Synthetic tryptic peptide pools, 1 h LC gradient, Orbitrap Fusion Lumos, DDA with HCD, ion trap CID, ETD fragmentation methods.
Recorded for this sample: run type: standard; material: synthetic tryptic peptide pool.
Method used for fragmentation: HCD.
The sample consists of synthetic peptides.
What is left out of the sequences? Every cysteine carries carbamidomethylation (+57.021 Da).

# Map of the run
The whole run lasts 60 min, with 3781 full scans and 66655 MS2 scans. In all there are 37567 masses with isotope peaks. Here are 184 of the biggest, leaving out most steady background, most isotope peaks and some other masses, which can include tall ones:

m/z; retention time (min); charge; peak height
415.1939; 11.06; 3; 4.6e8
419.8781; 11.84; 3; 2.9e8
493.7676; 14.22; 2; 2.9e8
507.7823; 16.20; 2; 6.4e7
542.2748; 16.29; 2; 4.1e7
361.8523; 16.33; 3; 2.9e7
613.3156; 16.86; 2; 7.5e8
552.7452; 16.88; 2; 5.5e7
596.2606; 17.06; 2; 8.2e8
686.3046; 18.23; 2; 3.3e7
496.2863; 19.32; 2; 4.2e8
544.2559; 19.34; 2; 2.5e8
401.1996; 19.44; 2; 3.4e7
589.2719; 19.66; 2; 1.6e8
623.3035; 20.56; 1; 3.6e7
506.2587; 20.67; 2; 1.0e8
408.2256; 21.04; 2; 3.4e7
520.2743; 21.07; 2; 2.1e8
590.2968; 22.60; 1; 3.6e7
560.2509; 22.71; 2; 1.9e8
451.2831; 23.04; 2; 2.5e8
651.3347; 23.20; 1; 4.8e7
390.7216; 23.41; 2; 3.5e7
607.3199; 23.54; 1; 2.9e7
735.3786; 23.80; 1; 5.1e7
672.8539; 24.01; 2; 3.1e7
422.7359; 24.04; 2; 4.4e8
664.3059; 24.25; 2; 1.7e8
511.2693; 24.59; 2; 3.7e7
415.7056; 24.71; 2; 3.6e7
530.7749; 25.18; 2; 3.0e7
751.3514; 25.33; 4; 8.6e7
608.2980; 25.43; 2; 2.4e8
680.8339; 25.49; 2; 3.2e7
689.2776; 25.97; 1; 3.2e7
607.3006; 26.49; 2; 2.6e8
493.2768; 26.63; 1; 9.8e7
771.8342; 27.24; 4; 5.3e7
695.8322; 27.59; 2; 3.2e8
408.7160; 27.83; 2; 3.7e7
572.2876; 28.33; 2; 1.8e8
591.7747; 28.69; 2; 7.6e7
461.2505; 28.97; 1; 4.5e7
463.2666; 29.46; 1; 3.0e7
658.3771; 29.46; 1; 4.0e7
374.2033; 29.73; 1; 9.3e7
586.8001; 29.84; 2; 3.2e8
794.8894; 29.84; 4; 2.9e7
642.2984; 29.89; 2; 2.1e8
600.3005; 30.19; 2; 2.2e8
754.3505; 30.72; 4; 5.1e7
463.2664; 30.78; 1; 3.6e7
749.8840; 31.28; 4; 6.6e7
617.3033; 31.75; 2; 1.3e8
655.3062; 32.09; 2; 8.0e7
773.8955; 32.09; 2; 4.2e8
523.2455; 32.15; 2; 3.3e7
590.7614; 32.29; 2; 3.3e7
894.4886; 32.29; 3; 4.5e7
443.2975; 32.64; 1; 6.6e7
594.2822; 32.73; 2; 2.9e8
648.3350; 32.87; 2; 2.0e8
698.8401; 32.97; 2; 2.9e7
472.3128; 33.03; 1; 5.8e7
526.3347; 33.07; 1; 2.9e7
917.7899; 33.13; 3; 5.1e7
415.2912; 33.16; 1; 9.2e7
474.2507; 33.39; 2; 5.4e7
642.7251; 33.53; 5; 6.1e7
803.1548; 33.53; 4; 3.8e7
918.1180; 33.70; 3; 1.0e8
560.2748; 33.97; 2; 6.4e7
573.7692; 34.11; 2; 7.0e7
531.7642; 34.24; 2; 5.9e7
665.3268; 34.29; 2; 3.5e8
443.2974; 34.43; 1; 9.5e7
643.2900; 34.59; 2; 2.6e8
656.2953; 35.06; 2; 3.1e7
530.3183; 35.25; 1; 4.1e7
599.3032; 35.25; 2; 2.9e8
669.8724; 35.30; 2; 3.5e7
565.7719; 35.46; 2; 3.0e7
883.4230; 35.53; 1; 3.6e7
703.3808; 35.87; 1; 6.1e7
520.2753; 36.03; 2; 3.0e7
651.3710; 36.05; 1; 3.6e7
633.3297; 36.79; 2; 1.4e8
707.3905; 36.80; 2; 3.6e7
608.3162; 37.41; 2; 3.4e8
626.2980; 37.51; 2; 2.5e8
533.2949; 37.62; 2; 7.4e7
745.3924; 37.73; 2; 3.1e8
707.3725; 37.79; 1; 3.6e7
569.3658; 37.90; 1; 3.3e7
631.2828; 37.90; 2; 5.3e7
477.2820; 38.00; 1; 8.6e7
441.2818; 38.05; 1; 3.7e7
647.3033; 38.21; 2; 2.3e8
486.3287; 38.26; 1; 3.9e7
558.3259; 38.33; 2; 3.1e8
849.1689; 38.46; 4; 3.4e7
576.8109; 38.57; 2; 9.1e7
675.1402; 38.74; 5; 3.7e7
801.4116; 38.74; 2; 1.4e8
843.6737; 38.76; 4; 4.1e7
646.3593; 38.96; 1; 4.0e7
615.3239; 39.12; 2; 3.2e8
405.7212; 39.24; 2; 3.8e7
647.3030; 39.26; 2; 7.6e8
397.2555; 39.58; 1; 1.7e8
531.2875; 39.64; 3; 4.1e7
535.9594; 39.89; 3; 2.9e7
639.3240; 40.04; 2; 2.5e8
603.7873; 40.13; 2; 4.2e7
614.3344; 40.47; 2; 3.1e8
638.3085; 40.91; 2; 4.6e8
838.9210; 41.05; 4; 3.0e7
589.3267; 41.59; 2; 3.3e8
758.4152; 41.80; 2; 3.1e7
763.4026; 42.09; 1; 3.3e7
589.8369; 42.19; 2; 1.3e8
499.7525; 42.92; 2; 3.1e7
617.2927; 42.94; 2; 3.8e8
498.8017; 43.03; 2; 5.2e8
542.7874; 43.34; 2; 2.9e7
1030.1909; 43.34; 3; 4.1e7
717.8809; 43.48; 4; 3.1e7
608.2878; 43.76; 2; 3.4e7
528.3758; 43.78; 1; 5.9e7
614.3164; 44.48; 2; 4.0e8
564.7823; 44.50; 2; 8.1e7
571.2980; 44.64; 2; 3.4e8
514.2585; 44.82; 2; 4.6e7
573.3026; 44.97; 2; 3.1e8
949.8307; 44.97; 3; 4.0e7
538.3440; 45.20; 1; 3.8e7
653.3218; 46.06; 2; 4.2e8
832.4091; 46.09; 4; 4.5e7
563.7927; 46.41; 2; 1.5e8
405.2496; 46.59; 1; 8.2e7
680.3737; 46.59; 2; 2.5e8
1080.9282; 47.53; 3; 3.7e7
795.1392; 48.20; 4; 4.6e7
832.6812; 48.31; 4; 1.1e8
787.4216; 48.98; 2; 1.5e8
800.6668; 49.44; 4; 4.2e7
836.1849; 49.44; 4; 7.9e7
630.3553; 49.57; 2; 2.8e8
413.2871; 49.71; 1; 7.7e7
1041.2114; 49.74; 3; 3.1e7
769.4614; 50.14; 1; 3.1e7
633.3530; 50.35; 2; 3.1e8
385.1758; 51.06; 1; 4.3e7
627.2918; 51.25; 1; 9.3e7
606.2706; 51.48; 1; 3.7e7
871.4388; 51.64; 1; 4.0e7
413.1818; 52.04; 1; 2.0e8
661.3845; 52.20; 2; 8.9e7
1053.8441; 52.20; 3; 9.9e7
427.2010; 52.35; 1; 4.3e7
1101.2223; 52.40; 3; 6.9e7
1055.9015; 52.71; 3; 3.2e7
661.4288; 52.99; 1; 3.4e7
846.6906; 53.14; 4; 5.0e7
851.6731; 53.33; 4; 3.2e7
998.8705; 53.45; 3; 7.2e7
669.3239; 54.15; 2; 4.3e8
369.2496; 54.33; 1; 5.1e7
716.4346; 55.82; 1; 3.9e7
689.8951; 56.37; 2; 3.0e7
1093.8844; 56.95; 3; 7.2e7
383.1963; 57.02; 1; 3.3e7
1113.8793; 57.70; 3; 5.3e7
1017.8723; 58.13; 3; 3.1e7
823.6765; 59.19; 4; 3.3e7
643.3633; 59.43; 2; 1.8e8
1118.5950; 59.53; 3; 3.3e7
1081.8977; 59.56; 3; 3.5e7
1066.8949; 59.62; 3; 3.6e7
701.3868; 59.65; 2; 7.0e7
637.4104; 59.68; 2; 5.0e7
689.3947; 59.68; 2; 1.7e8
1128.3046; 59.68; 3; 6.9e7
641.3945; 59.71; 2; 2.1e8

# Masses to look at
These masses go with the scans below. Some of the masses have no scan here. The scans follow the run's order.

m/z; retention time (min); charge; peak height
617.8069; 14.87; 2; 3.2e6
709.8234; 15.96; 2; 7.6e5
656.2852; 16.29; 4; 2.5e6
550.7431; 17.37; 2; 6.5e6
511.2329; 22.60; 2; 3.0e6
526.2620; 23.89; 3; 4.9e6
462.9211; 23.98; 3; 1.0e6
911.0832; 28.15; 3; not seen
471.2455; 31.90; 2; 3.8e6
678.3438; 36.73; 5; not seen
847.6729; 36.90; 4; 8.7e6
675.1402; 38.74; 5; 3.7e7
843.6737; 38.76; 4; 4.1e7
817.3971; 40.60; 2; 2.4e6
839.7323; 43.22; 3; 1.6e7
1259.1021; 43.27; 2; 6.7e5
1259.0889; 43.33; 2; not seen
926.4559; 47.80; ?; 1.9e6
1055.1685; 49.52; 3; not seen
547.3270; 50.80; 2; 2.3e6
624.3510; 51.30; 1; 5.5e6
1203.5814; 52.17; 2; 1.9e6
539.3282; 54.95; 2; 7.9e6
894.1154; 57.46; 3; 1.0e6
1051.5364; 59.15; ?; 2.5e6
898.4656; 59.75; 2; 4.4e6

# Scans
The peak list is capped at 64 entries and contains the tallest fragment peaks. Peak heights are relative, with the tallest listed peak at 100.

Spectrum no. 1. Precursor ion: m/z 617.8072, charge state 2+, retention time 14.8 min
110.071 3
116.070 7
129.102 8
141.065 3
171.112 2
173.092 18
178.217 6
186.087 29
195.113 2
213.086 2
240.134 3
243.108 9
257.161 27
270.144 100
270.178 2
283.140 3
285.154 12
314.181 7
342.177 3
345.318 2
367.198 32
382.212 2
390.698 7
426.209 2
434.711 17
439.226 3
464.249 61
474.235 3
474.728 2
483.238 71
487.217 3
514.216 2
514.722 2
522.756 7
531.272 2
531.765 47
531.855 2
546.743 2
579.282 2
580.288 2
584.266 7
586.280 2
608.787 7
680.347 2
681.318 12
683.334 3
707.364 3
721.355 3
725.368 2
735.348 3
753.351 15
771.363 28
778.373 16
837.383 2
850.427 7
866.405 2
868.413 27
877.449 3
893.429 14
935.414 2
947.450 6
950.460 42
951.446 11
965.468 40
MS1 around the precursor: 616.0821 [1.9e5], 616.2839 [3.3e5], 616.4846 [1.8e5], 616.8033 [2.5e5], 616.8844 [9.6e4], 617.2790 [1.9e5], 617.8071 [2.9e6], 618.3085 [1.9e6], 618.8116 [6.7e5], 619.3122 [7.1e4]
Shortlist: {"GGAVGGEKDPPPPG": 0.99}
What each peak is:
y2: 173.09
y3: 270.14
y4: 367.20
y5: 464.25
y6: 579.28
y7: 707.36
y9: 893.43
y10: 950.46
b3: 186.09
b4: 285.15
b5: 342.18
b9: 771.36
b10: 868.41
b10^2: 434.71
b11: 965.47
b11^2: 483.24
b12^2: 531.77
b13^2: 580.29
b9-18: 753.35
b11-18: 947.45
b11-18^2: 474.24
b11-17^2: 474.73
b12-18^2: 522.76
a4: 257.16
a5: 314.18
internal-AV: 171.11
internal-PP: 195.11
internal-DP: 213.09

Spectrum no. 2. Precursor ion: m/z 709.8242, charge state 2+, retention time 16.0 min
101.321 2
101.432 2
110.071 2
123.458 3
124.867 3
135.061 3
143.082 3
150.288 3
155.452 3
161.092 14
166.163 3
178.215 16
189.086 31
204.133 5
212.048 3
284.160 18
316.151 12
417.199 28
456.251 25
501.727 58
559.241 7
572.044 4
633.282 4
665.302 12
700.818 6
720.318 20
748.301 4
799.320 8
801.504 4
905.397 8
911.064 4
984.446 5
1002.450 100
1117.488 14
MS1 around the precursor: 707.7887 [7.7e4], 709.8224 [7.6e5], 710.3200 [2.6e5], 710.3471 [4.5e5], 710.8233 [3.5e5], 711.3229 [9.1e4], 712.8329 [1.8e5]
Shortlist: {"TSLDPGQSQEGDGK": 0.99}
What each peak is:
y2: 204.13
y6: 633.28
y7: 720.32
y9: 905.40
y10: 1002.45
y10^2: 501.73
y11: 1117.49
y11^2: 559.24
b2: 189.09
b4: 417.20
y10-18: 984.45
b3-18: 284.16
a2: 161.09
prec-18^2: 700.82
internal-SLD: 316.15

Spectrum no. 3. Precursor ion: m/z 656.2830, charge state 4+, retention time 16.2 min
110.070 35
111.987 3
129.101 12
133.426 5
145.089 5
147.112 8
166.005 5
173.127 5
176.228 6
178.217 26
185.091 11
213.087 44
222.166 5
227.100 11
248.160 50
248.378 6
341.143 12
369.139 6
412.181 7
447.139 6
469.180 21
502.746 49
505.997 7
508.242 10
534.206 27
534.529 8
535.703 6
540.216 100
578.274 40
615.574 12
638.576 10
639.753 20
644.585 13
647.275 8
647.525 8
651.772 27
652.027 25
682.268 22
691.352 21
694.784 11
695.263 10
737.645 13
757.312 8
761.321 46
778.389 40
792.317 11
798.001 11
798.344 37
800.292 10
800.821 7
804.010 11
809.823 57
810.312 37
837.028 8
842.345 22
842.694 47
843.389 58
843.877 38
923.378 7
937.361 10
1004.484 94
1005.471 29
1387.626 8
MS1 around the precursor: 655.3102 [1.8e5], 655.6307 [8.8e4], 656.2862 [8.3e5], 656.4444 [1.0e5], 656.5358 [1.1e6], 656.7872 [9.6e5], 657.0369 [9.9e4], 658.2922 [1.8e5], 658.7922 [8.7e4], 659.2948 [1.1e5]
Shortlist: {"PDQAADSDHPSSAHSDPESLGGTDTK": 0.90}
What each peak is:
y1: 147.11
y2: 248.16
y6: 578.27
y7: 691.35
y8: 778.39
y10: 1004.48
y10^2: 502.75
y17^2: 843.39
y22^3: 737.65
y23^3: 761.32
y24^3: 804.01
y25^3: 842.35
b2: 213.09
b3: 341.14
b4: 412.18
b8: 800.29
b9: 937.36
b9^2: 469.18
b16^2: 809.82
b16^3: 540.22
b18^3: 615.57
b19^3: 644.59
b20^3: 682.27
b24^3: 792.32
y1-18: 129.10
b16-18^2: 800.82
a2: 185.09
prec-18^4: 651.77
prec-17^4: 652.03
internal-PE: 227.10
immonium H: 110.07
b16^2+i: 810.31
y17^2+i: 843.88
y10+i: 1005.47

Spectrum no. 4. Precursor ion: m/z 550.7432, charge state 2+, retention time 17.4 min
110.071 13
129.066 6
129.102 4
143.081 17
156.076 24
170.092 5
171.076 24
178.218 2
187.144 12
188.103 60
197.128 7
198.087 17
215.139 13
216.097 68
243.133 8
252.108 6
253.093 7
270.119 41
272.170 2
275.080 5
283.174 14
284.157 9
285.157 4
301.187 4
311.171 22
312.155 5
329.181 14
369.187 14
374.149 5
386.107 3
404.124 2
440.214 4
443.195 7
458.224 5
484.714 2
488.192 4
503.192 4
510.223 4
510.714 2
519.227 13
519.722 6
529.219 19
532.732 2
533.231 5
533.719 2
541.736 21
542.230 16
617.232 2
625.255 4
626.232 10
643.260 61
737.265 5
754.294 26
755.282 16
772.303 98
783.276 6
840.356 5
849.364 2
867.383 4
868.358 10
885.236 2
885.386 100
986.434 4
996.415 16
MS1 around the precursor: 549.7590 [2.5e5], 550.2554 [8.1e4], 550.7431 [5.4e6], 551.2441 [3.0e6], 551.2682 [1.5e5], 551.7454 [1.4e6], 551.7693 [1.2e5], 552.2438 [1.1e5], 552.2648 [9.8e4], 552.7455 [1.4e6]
Shortlist: {"NTLENCVNH": 0.99}
What each peak is:
y1: 156.08
y2: 270.12
y3: 369.19
y4: 529.22
y5: 643.26
y6: 772.30
y7: 885.39
y7^2: 443.20
y8: 986.43
b2: 216.10
b3: 329.18
b4: 458.22
y2-18: 252.11
y2-17: 253.09
y5-17: 626.23
y6-18: 754.29
y6-17: 755.28
y7-18: 867.38
y7-17: 868.36
y8-18^2: 484.71
b2-18: 198.09
b3-18: 311.17
b3-17: 312.16
b4-18: 440.21
a2: 188.10
a3: 301.19
prec-18^2: 541.74
prec-17^2: 542.23
internal-TL-28: 187.14
internal-TL-18: 197.13
internal-TL: 215.14
internal-LE: 243.13
internal-NC: 275.08
internal-NCV: 374.15
internal-ENC-18: 386.11
internal-ENC: 404.12
internal-NCVN: 488.19
internal-ENCV: 503.19
immonium H: 110.07

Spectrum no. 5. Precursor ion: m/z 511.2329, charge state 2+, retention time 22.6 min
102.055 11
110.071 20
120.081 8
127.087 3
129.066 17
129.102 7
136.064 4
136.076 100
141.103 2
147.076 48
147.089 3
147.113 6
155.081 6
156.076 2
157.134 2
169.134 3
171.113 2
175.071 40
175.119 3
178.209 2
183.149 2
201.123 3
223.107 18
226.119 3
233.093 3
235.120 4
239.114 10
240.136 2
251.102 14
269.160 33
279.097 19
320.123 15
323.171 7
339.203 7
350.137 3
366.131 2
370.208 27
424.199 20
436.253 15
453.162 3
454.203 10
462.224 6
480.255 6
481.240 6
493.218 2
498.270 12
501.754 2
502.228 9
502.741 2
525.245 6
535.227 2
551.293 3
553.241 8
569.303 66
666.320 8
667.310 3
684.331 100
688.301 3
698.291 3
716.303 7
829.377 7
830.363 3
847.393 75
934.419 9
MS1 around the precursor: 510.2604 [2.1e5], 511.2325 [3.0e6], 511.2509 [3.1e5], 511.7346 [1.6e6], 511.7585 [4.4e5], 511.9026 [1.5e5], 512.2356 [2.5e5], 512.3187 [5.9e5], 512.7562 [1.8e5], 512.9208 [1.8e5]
Shortlist: {"SSYDAQTHL": 0.99}
What each peak is:
y2: 269.16
y3: 370.21
y4: 498.27
y5: 569.30
y6: 684.33
y7: 847.39
y7^2: 424.20
y8: 934.42
b2: 175.07
b4: 453.16
y4-18: 480.26
y4-17: 481.24
y5-18: 551.29
y6-18: 666.32
y6-17: 667.31
y7-18: 829.38
y7-17: 830.36
b3-18: 320.12
a2: 147.08
prec-18^2: 502.23
internal-SY-28: 223.11
internal-SY-18: 233.09
internal-TH: 239.11
internal-SY: 251.10
internal-YD: 279.10
internal-YDA: 350.14
internal-SYD: 366.13
immonium H: 110.07
immonium Y: 136.08

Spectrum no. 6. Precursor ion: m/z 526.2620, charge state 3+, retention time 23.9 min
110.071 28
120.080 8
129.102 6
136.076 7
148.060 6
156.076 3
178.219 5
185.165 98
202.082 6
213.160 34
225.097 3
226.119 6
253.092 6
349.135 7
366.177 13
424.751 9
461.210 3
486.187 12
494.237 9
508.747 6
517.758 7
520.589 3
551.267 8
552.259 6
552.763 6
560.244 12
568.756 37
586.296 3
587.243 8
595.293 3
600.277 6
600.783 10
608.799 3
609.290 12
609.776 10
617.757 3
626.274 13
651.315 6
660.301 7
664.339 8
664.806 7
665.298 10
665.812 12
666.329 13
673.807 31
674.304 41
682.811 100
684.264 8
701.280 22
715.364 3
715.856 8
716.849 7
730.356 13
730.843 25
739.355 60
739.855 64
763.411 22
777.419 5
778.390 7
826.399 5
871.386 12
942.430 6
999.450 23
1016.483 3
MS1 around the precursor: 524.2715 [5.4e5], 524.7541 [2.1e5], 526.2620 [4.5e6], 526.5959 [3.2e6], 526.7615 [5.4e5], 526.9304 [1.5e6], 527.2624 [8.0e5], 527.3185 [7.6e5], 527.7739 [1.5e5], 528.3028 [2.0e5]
Shortlist: {"VLLDHGAGINTHSNE": 0.99}
What each peak is:
y1: 148.06
y3: 349.14
y4: 486.19
y5: 587.24
y6: 701.28
y8: 871.39
y9: 942.43
y10: 999.45
y11^2: 568.76
y12^2: 626.27
y13^2: 682.81
y14^2: 739.36
b2: 213.16
b8: 763.41
b14^2: 715.36
y6-17: 684.26
y11-17^2: 560.24
y12-17^2: 617.76
y13-18^2: 673.81
y13-17^2: 674.30
y14-18^2: 730.36
y14-17^2: 730.84
a2: 185.17
prec-17^3: 520.59
internal-SN: 202.08
internal-HS: 225.10
internal-DH: 253.09
internal-LDH: 366.18
immonium H: 110.07
y14^2+i: 739.86

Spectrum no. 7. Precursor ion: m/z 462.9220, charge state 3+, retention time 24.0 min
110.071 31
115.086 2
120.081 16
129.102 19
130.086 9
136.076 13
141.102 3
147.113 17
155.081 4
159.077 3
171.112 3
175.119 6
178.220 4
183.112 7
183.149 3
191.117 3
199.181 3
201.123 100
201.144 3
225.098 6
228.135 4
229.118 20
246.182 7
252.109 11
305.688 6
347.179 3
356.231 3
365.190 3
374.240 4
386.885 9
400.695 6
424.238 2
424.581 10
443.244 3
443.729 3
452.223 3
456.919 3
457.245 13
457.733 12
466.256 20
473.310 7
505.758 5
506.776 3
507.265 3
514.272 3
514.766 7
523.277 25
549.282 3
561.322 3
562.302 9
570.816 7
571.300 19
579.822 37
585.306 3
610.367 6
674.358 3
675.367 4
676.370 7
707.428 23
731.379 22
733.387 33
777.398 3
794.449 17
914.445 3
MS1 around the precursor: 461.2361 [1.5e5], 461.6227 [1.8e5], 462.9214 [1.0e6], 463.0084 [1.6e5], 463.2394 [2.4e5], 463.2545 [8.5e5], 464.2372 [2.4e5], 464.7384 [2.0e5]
Shortlist: {"DLLNHSPHVQVK": 0.99}
What each peak is:
y1: 147.11
y2: 246.18
y3: 374.24
y4: 473.31
y5: 610.37
y5^2: 305.69
y6: 707.43
y7: 794.45
y8^2: 466.26
y9^2: 523.28
y10^2: 579.82
y10^3: 386.89
y11^3: 424.58
b2: 229.12
b7: 777.40
b8: 914.45
b8^2: 457.73
b9^2: 507.27
b10^2: 571.30
y1-18: 129.10
y1-17: 130.09
y3-18: 356.23
y9-18^2: 514.27
y9-17^2: 514.77
y10-18^2: 570.82
a2: 201.12
prec-18^3: 456.92
prec-17^3: 457.25
internal-HS: 225.10
internal-LN: 228.14
internal-NH: 252.11
internal-LNH: 365.19
internal-LNHS: 452.22
internal-PHVQV: 561.32
immonium H: 110.07

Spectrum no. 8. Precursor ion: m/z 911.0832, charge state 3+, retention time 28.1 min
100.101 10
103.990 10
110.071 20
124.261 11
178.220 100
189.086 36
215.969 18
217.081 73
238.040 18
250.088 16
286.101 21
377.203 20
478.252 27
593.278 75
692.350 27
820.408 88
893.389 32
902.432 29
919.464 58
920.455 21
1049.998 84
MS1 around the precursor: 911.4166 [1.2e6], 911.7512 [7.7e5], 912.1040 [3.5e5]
Shortlist: {"SESESLPEHCLSGPSSQVQVDTTEK": 0.90}
What each peak is:
y3: 377.20
y4: 478.25
y5: 593.28
y6: 692.35
y7: 820.41
y8: 919.46
y19^2: 1050.00
b2: 217.08
y8-17: 902.43
b3-18: 286.10
a2: 189.09
immonium H: 110.07
y8+i: 920.46

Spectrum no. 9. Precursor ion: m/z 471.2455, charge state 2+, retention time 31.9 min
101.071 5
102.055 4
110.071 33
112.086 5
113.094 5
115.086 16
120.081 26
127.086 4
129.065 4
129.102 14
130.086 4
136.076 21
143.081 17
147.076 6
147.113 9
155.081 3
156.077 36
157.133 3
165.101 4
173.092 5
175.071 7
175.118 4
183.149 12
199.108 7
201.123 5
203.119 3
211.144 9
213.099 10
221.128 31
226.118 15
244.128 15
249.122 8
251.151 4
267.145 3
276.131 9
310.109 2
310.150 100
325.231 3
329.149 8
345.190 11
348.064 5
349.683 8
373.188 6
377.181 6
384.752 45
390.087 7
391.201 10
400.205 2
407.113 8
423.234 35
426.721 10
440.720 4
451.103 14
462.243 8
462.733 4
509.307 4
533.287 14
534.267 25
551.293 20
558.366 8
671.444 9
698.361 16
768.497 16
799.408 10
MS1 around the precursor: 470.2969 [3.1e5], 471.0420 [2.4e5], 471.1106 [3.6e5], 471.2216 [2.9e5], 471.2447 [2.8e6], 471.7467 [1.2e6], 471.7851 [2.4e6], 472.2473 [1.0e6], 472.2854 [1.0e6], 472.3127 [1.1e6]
Shortlist: {"AATFQLPGH": 0.99}
What each peak is:
y1: 156.08
y2: 213.10
y3: 310.15
y4: 423.23
y5: 551.29
y6: 698.36
y6^2: 349.68
y7: 799.41
y7^2: 400.21
b2: 143.08
b3: 244.13
b4: 391.20
y5-17: 534.27
y8-18^2: 426.72
b3-18: 226.12
b4-18: 373.19
a2: 115.09
prec-18^2: 462.24
prec-17^2: 462.73
internal-PG-28: 127.09
internal-PG: 155.08
internal-AT: 173.09
internal-LP-28: 183.15
internal-LP: 211.14
internal-TF-28: 221.13
internal-TF: 249.12
internal-FQ: 276.13
internal-TFQ: 377.18
immonium Q: 101.07
immonium H: 110.07
immonium F: 120.08

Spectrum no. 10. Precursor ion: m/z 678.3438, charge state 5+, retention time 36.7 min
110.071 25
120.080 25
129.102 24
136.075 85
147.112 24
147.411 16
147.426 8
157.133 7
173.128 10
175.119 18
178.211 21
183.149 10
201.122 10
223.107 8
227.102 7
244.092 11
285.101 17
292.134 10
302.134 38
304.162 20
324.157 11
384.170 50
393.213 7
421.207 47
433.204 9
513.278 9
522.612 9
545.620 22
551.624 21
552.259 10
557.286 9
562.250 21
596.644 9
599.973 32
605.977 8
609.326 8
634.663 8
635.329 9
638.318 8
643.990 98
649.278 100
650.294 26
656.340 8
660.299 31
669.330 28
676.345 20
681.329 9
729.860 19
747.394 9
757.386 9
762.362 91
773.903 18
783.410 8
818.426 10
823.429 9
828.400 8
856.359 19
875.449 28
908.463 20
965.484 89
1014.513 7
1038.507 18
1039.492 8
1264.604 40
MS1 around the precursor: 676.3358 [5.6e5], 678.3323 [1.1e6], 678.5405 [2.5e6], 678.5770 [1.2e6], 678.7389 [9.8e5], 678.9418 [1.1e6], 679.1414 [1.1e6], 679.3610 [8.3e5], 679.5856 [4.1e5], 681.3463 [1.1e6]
Shortlist: {"M(ox)HVPAPKLALPGHAESYNPPPEYLLSEEER": 0.90}
What each peak is:
y1: 175.12
y2: 304.16
y3: 433.20
y4: 562.25
y5: 649.28
y6: 762.36
y7: 875.45
y8: 1038.51
y10: 1264.60
y11^2: 681.33
y12^2: 729.86
b2: 285.10
b3: 384.17
b5: 552.26
b15^2: 783.41
b15^3: 522.61
b16^3: 551.62
b17^2: 908.46
b17^3: 605.98
b18^2: 965.48
b18^3: 643.99
b19^3: 676.35
b16-17^2: 818.43
internal-LS-28: 173.13
internal-LS: 201.12
internal-PE: 227.10
internal-PPE: 324.16
internal-PPPE: 421.21
immonium H: 110.07
immonium Y: 136.08

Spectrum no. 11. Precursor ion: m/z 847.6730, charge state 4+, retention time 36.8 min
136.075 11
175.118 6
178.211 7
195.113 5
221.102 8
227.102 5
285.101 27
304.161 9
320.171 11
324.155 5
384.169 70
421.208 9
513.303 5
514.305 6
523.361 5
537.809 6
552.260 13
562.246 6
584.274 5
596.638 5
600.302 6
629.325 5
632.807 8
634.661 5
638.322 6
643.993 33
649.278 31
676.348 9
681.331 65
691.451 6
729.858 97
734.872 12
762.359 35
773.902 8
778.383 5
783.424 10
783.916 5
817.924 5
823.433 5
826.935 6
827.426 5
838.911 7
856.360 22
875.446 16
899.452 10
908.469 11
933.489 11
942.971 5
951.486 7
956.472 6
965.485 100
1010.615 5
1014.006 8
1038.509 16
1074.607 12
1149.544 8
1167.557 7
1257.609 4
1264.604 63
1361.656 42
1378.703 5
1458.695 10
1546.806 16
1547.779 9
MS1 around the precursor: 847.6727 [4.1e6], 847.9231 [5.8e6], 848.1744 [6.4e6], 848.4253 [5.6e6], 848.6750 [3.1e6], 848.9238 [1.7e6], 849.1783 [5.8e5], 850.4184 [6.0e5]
Same neutral mass as scan 10, in a different charge state and at about the same time. Shared peaks include scan 10's y4, y5, y6, y7, y8, y10, y11^2 and y12^2.
Shortlist: {"M(ox)HVPAPKLALPGHAESYNPPPEYLLSEEER": 0.99}
What each peak is:
y1: 175.12
y2: 304.16
y4: 562.25
y5: 649.28
y6: 762.36
y7: 875.45
y8: 1038.51
y9: 1167.56
y9^2: 584.27
y10: 1264.60
y10^2: 632.81
y11: 1361.66
y11^2: 681.33
y12^2: 729.86
b2: 285.10
b3: 384.17
b5: 552.26
b10: 1074.61
b10^2: 537.81
b16^2: 826.94
b17^2: 908.47
b18^2: 965.49
b18^3: 643.99
b19^2: 1014.01
b19^3: 676.35
y9-18: 1149.54
b2-64: 221.10
b3-64: 320.17
b10-64: 1010.62
b16-18^2: 817.92
b17-18^2: 899.45
b18-18^2: 956.47
internal-PP: 195.11
internal-PE: 227.10
internal-PPE: 324.16
internal-PPPE: 421.21
internal-PKLAL: 523.36
internal-PPEYL: 600.30
immonium Y: 136.08
b16^2+i: 827.43

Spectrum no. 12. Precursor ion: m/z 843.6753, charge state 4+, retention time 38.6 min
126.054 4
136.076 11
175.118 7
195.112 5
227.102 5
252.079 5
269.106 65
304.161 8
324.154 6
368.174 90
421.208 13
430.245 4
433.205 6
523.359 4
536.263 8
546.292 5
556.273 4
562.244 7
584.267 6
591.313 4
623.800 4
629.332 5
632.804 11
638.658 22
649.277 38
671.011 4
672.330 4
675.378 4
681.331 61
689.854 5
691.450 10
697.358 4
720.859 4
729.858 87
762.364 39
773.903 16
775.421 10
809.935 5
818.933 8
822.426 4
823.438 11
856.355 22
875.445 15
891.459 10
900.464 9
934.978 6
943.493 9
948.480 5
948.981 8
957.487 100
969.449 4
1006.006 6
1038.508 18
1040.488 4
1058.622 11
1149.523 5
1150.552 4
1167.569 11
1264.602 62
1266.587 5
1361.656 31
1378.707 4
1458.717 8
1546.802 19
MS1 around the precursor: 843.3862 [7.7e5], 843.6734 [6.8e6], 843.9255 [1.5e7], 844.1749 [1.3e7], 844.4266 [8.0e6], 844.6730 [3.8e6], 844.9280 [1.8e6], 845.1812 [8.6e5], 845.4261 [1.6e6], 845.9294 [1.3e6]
Against scan 11, the neutral mass is about 15.99 Da lighter. Recurring here: that scan's y6, y7, y8, y10, y10^2, y11, y11^2 and y12^2. Shifted by that mass, divided by the ion's charge: scan 11's b2 to 269.11, b3 to 368.17, b5 to 536.26, b10 to 1058.62, b16^2 to 818.93.
Shortlist: {"MHVPAPKLALPGHAESYNPPPEYLLSEEER": 0.99}
What each peak is:
y1: 175.12
y2: 304.16
y3: 433.21
y4: 562.24
y5: 649.28
y6: 762.36
y7: 875.45
y8: 1038.51
y10: 1264.60
y10^2: 632.80
y11: 1361.66
y11^2: 681.33
y12: 1458.72
y12^2: 729.86
b2: 269.11
b3: 368.17
b5: 536.26
b10: 1058.62
b13^2: 675.38
b15^2: 775.42
b16^2: 818.93
b16^3: 546.29
b17^2: 900.46
b18^2: 957.49
b18^3: 638.66
b19^2: 1006.01
b19^3: 671.01
y10-18^2: 623.80
y11-18^2: 672.33
y12-18^2: 720.86
b16-18^2: 809.94
b17-18^2: 891.46
b18-18^2: 948.48
b18-17^2: 948.98
internal-PP: 195.11
internal-PE: 227.10
internal-PPE: 324.15
internal-PPPE: 421.21
internal-PKLAL: 523.36
internal-PPPEY: 584.27
internal-PPPEYL: 697.36
immonium Y: 136.08

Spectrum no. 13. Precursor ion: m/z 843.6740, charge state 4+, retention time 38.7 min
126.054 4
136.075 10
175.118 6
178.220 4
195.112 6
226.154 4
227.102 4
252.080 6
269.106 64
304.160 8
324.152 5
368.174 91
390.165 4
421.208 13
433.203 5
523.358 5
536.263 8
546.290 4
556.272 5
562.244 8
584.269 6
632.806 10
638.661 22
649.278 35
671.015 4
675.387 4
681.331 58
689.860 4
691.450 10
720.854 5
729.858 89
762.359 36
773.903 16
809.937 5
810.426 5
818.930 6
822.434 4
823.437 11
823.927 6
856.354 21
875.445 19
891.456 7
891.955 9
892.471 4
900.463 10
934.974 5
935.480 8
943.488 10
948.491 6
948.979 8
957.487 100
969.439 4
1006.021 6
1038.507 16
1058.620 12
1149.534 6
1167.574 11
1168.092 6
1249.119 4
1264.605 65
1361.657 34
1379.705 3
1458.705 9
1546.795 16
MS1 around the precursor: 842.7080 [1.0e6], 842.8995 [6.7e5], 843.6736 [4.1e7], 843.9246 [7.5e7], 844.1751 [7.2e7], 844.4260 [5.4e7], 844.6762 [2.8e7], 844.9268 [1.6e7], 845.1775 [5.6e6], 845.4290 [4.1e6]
The same precursor as scan 12 and at about the same time. Shared peaks include scan 12's y7, y8, y10, y10^2, y11, y11^2, y12 and y12^2.
Shortlist: {"MHVPAPKLALPGHAESYNPPPEYLLSEEER": 0.99}
What each peak is:
y1: 175.12
y2: 304.16
y3: 433.20
y4: 562.24
y5: 649.28
y6: 762.36
y7: 875.45
y8: 1038.51
y10: 1264.61
y10^2: 632.81
y11: 1361.66
y11^2: 681.33
y12: 1458.71
y12^2: 729.86
b2: 269.11
b3: 368.17
b5: 536.26
b10: 1058.62
b16^2: 818.93
b16^3: 546.29
b17^2: 900.46
b18^2: 957.49
b18^3: 638.66
b19^2: 1006.02
b19^3: 671.02
b23^2: 1249.12
y9-18: 1149.53
y12-18^2: 720.85
b16-17^2: 810.43
b17-18^2: 891.46
b17-17^2: 891.96
b18-18^2: 948.49
b18-17^2: 948.98
internal-PP: 195.11
internal-PK: 226.15
internal-PE: 227.10
internal-PPE: 324.15
internal-PEY: 390.17
internal-PPPE: 421.21
internal-PKLAL: 523.36
internal-PPPEY: 584.27
immonium Y: 136.08
b17-17^2+i: 892.47

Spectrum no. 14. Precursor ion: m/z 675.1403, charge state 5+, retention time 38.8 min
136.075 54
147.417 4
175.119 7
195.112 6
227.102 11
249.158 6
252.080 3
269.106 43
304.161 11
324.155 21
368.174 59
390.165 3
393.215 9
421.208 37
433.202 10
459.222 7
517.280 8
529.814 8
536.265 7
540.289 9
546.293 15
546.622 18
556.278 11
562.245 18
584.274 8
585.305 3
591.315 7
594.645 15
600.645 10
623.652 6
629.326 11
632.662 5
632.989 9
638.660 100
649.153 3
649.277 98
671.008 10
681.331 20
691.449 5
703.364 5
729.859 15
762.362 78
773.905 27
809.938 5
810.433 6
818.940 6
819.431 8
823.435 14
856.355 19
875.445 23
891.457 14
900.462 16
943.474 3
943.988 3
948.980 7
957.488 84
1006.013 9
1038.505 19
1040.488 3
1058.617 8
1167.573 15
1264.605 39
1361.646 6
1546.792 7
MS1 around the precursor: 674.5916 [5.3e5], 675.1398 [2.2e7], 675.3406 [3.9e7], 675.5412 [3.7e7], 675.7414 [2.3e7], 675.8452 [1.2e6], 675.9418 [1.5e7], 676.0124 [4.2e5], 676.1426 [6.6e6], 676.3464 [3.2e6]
The same neutral mass as scan 13, at another charge and at about the same time. The peaks in common include that scan's y5, y6, y7, y8, y10, y11, y11^2 and y12^2.
Shortlist: {"MHVPAPKLALPGHAESYNPPPEYLLSEEER": 0.99}
What each peak is:
y1: 175.12
y2: 304.16
y3: 433.20
y4: 562.25
y5: 649.28
y6: 762.36
y7: 875.45
y8: 1038.51
y9^2: 584.27
y10: 1264.61
y11: 1361.65
y11^2: 681.33
y12^2: 729.86
b2: 269.11
b3: 368.17
b5: 536.27
b10: 1058.62
b10^2: 529.81
b15^3: 517.28
b16^2: 818.94
b16^3: 546.29
b17^2: 900.46
b17^3: 600.65
b18^2: 957.49
b18^3: 638.66
b19^2: 1006.01
b19^3: 671.01
b20^3: 703.36
b17-18^2: 891.46
b18-17^2: 948.98
internal-PP: 195.11
internal-PE: 227.10
internal-PPE: 324.16
internal-PEY: 390.17
internal-PPPE: 421.21
immonium Y: 136.08
b16^3+i: 546.62
b16^2+i: 819.43

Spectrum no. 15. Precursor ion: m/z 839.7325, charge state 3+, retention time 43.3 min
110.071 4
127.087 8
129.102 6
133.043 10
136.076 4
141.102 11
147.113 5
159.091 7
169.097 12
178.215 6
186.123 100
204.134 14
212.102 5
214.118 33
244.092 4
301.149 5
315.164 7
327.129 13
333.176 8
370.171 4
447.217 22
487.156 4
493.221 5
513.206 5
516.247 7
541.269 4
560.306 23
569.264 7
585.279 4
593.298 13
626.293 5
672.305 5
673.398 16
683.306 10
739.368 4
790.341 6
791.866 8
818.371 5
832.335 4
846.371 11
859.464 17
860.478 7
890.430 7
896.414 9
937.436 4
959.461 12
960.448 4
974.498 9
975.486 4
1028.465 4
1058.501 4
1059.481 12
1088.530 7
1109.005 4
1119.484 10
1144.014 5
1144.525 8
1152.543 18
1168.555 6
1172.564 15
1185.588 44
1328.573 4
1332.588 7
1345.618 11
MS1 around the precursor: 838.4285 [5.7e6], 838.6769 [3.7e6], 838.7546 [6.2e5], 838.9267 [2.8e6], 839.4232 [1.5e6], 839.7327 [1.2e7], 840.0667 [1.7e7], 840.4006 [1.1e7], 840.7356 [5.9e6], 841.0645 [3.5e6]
Shortlist: {"NVSSLSGHNYLCPNDWLLNEGK": 0.99}
What each peak is:
y1: 147.11
y2: 204.13
y3: 333.18
y4: 447.22
y5: 560.31
y7: 859.46
y8: 974.50
y9: 1088.53
y10: 1185.59
y10^2: 593.30
y11: 1345.62
y19^2: 1109.01
y20^2: 1152.54
b2: 214.12
b3: 301.15
b9: 896.41
b10: 1059.48
b11: 1172.56
b12: 1332.59
y1-18: 129.10
y3-18: 315.16
y10-17: 1168.56
y11-17: 1328.57
y20-17^2: 1144.01
b4-18: 370.17
a2: 186.12
internal-PN: 212.10
internal-NE: 244.09
internal-PND: 327.13
internal-CPND: 487.16
internal-PNDW: 513.21
internal-PNDWL: 626.29
internal-PNDWLL: 739.37
immonium H: 110.07
immonium C(cam): 133.04
immonium Y: 136.08
immonium W: 159.09
y7+i: 860.48
y8+i: 975.49
y20-17^2+i: 1144.53

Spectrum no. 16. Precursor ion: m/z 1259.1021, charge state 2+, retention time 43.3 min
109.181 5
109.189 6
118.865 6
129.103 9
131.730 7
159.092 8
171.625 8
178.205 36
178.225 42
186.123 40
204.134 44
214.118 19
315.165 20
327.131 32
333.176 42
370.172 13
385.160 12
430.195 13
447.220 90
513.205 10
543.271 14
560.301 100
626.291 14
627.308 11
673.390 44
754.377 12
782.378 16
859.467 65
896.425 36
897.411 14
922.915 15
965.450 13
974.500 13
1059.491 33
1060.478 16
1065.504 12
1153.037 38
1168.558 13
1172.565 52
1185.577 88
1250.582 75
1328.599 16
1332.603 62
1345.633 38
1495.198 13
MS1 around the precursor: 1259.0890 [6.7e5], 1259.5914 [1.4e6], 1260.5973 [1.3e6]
Same neutral mass as scan 15, in a different charge state and at about the same time. The peaks in common include that scan's y2, y3, y4, y5, y7, y8, y10 and y11.
Shortlist: {"NVSSLSGHNYLCPNDWLLNEGK": 0.90}
What each peak is:
y2: 204.13
y3: 333.18
y4: 447.22
y5: 560.30
y6: 673.39
y7: 859.47
y8: 974.50
y10: 1185.58
y11: 1345.63
y16^2: 965.45
y18^2: 1065.50
b2: 214.12
b8: 782.38
b9: 896.43
b10: 1059.49
b11: 1172.57
b12: 1332.60
b16^2: 922.92
y1-18: 129.10
y3-18: 315.17
y4-17: 430.20
y5-17: 543.27
y10-17: 1168.56
y11-17: 1328.60
b4-18: 370.17
b7-18: 627.31
a2: 186.12
a8: 754.38
prec-17^2: 1250.58
internal-PND: 327.13
internal-PNDW: 513.21
internal-PNDWL: 626.29
immonium W: 159.09
b10+i: 1060.48

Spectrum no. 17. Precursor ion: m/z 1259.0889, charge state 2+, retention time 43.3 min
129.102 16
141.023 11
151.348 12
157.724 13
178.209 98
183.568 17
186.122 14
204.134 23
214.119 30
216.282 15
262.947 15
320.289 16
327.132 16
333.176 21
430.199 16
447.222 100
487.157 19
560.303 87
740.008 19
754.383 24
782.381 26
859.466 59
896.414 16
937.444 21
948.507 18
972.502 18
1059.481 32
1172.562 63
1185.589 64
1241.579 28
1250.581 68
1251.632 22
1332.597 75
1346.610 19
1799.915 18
Same neutral mass as scan 15, in a different charge state and at about the same time. Shared peaks include scan 15's b11, b12, y2, y3, y4, y5, y7 and y10.
Shortlist: {"NVSSLSGHNYLCPNDWLLNEGK": 0.99}
What each peak is:
y2: 204.13
y3: 333.18
y4: 447.22
y5: 560.30
y7: 859.47
y10: 1185.59
b2: 214.12
b8: 782.38
b9: 896.41
b10: 1059.48
b11: 1172.56
b12: 1332.60
y1-18: 129.10
a2: 186.12
a8: 754.38
prec-17^2: 1250.58
internal-PND: 327.13
internal-CPND: 487.16

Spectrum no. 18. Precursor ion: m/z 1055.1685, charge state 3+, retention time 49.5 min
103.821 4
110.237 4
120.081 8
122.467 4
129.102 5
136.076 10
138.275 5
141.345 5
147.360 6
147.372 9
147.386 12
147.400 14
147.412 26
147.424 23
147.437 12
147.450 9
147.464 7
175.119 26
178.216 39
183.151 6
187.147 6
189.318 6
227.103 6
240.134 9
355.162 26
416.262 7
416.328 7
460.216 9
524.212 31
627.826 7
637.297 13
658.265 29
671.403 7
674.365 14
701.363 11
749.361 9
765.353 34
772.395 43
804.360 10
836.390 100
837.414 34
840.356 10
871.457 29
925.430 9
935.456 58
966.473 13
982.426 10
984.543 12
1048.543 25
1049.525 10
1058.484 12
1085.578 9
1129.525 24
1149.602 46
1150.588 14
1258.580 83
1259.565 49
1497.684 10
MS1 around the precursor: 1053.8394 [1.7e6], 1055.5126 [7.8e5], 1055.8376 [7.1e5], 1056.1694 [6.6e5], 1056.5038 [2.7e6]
Shortlist: {"LYFLHYEYEPAADSTDVTLVAQLSM(ox)DR": 0.99}
What each peak is:
y1: 175.12
y4: 524.21
y5: 637.30
y6: 765.35
y7: 836.39
y8: 935.46
y9: 1048.54
y10: 1149.60
b5: 674.37
b6: 837.41
b7: 966.47
b8: 1129.53
b9: 1258.58
b12: 1497.68
b12^2: 749.36
b18^2: 1058.48
y4-64: 460.22
y6-64: 701.36
y7-64: 772.40
y8-64: 871.46
y9-64: 984.54
y10-64: 1085.58
internal-EP: 227.10
internal-PAA: 240.13
internal-PAAD: 355.16
immonium F: 120.08
immonium Y: 136.08
y10+i: 1150.59
b9+i: 1259.57

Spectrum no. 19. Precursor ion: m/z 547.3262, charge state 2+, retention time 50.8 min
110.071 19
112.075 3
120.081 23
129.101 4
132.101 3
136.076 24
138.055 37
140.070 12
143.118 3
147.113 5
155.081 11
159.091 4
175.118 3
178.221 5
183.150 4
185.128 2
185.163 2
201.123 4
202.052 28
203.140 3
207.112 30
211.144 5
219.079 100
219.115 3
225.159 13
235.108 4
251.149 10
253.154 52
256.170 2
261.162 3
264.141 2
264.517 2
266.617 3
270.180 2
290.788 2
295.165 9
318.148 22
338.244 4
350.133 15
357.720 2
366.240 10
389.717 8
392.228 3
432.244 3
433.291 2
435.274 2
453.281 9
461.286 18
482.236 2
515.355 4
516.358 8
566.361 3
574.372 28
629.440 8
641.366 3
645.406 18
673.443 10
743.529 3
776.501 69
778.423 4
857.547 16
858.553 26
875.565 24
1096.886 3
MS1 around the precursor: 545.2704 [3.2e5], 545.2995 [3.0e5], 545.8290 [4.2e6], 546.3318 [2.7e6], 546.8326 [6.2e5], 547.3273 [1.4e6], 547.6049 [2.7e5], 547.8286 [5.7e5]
Shortlist: {"AM(ox)VPLLHIAL": 0.99}
What each peak is:
y1: 132.10
y2: 203.14
y4: 453.28
y5: 566.36
y7: 776.50
y8: 875.57
b2: 219.08
b3: 318.15
b6: 641.37
b7: 778.42
b7^2: 389.72
y2-18: 185.13
y4-18: 435.27
b2-64: 155.08
internal-PLLH: 461.29
internal-PLLHI: 574.37
internal-PLLHIA: 645.41
immonium H: 110.07

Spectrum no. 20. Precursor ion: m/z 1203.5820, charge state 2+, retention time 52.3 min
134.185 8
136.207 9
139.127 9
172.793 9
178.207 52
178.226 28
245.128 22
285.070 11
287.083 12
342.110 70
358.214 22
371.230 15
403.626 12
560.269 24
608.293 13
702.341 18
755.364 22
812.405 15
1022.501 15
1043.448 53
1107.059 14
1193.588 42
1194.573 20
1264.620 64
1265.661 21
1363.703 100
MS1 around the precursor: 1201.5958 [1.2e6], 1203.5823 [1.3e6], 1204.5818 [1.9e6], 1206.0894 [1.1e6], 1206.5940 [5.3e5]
Shortlist: {"VIEEHFGPNAVAVPFLSDAACY": 0.90}
What each peak is:
y2: 342.11
y9: 1043.45
b5: 608.29
b6: 755.36
b7: 812.41
b11: 1193.59
b12: 1264.62
b13: 1363.70
prec-18^2: 1194.57
internal-PF: 245.13
internal-PFL: 358.21
internal-PFLSD: 560.27

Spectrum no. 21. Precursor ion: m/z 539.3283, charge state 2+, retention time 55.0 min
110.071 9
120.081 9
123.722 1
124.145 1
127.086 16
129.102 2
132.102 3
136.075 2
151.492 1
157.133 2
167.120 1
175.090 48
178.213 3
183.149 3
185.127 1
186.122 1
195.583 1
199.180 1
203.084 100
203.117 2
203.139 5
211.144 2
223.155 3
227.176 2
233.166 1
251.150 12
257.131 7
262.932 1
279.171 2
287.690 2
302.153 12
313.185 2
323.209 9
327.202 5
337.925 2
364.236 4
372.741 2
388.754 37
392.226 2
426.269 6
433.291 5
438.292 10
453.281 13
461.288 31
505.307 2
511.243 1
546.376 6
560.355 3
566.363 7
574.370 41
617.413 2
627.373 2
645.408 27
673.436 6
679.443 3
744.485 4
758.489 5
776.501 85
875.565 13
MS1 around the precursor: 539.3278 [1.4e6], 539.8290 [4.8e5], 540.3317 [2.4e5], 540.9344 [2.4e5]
Relative to scan 19, the neutral mass is about 16.00 Da lighter. Recurring here: scan 19's y1, y2, y4, y5, y7 and y8. Shifted by that mass: that scan's b2 to 203.08, b3 to 302.15.
Shortlist: {"AMVPLLHIAL": 0.99}
What each peak is:
y1: 132.10
y2: 203.14
y4: 453.28
y5: 566.36
y6: 679.44
y7: 776.50
y7^2: 388.75
y8: 875.57
y8^2: 438.29
b2: 203.08
b3: 302.15
y2-18: 185.13
a2: 175.09
internal-PL-28: 183.15
internal-LL-28: 199.18
internal-PL: 211.14
internal-LH-28: 223.16
internal-LL: 227.18
internal-LH: 251.15
internal-LLH: 364.24
internal-PLLH: 461.29
internal-PLLHI: 574.37
internal-PLLHIA: 645.41
immonium H: 110.07

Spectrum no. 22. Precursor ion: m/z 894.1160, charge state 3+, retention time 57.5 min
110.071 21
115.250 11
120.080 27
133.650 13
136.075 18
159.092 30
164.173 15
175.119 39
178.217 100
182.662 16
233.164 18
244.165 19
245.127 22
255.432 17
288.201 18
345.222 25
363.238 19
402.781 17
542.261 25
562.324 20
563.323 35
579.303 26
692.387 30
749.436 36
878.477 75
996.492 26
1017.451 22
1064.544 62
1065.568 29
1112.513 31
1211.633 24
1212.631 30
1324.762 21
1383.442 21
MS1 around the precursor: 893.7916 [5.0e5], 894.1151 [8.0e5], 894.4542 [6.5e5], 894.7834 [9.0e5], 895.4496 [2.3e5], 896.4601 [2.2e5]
Shortlist: {"GQAGVHAYPSGSPFLFWEQYLGLR": 0.90}
What each peak is:
y1: 175.12
y2: 288.20
y3: 345.22
y6: 749.44
y7: 878.48
y8: 1064.54
y9: 1211.63
y21^2: 1212.63
b12: 1112.51
internal-PF: 245.13
immonium H: 110.07
immonium F: 120.08
immonium Y: 136.08
immonium W: 159.09

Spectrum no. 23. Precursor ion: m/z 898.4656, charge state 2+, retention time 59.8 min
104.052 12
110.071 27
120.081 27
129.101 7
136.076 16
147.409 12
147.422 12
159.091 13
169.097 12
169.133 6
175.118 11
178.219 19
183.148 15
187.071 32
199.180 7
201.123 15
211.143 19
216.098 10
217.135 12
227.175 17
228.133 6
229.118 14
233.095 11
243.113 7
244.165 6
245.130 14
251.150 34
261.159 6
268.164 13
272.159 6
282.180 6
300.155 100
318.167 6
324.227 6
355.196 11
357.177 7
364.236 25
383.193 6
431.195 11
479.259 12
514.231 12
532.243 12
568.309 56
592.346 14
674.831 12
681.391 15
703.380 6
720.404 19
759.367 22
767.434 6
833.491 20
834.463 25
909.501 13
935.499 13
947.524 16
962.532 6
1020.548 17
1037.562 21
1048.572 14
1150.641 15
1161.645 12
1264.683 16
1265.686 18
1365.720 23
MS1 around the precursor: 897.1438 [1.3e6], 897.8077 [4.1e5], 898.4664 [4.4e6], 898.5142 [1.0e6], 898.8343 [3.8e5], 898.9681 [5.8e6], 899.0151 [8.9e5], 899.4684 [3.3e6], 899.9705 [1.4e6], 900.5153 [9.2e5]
Shortlist: {"ADIMTNLQDIIHLLEG": 0.99}
What each peak is:
y3: 318.17
y5: 568.31
y6: 681.39
y8: 909.50
y9: 1037.56
y10: 1150.64
y11: 1264.68
b2: 187.07
b3: 300.16
b4: 431.20
b5: 532.24
b7: 759.37
y9-17: 1020.55
b5-18: 514.23
b12-17^2: 674.83
a3: 272.16
internal-II-28: 199.18
internal-DI-28: 201.12
internal-TN: 216.10
internal-IM-28: 217.14
internal-II: 227.18
internal-NL: 228.13
internal-DI: 229.12
internal-MT: 233.10
internal-IM: 245.13
internal-IH: 251.15
internal-LQD: 357.18
internal-IIH: 364.24
internal-DIIH: 479.26
immonium M: 104.05
immonium H: 110.07
y11+i: 1265.69

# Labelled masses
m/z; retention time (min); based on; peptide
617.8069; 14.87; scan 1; GGAVGGEKDPPPPG
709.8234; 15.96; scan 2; TSLDPGQSQEGDGK
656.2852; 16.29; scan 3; PDQAADSDHPSSAHSDPESLGGTDTK
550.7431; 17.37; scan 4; NTLENCVNH
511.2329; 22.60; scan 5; SSYDAQTHL
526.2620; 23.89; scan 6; VLLDHGAGINTHSNE
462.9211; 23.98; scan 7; DLLNHSPHVQVK
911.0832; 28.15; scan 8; SESESLPEHCLSGPSSQVQVDTTEK
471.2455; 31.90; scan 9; AATFQLPGH
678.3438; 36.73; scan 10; M(ox)HVPAPKLALPGHAESYNPPPEYLLSEEER
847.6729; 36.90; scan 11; M(ox)HVPAPKLALPGHAESYNPPPEYLLSEEER
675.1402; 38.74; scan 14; MHVPAPKLALPGHAESYNPPPEYLLSEEER
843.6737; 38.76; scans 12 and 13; MHVPAPKLALPGHAESYNPPPEYLLSEEER
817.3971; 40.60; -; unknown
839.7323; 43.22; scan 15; NVSSLSGHNYLCPNDWLLNEGK
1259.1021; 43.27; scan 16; NVSSLSGHNYLCPNDWLLNEGK
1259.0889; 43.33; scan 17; NVSSLSGHNYLCPNDWLLNEGK
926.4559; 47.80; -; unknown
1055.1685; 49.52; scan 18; LYFLHYEYEPAADSTDVTLVAQLSM(ox)DR
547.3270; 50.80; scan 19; AM(ox)VPLLHIAL
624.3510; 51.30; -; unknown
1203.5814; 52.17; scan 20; VIEEHFGPNAVAVPFLSDAACY
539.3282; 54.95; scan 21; AMVPLLHIAL
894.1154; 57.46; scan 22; GQAGVHAYPSGSPFLFWEQYLGLR
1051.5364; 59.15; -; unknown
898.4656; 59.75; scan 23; ADIMTNLQDIIHLLEG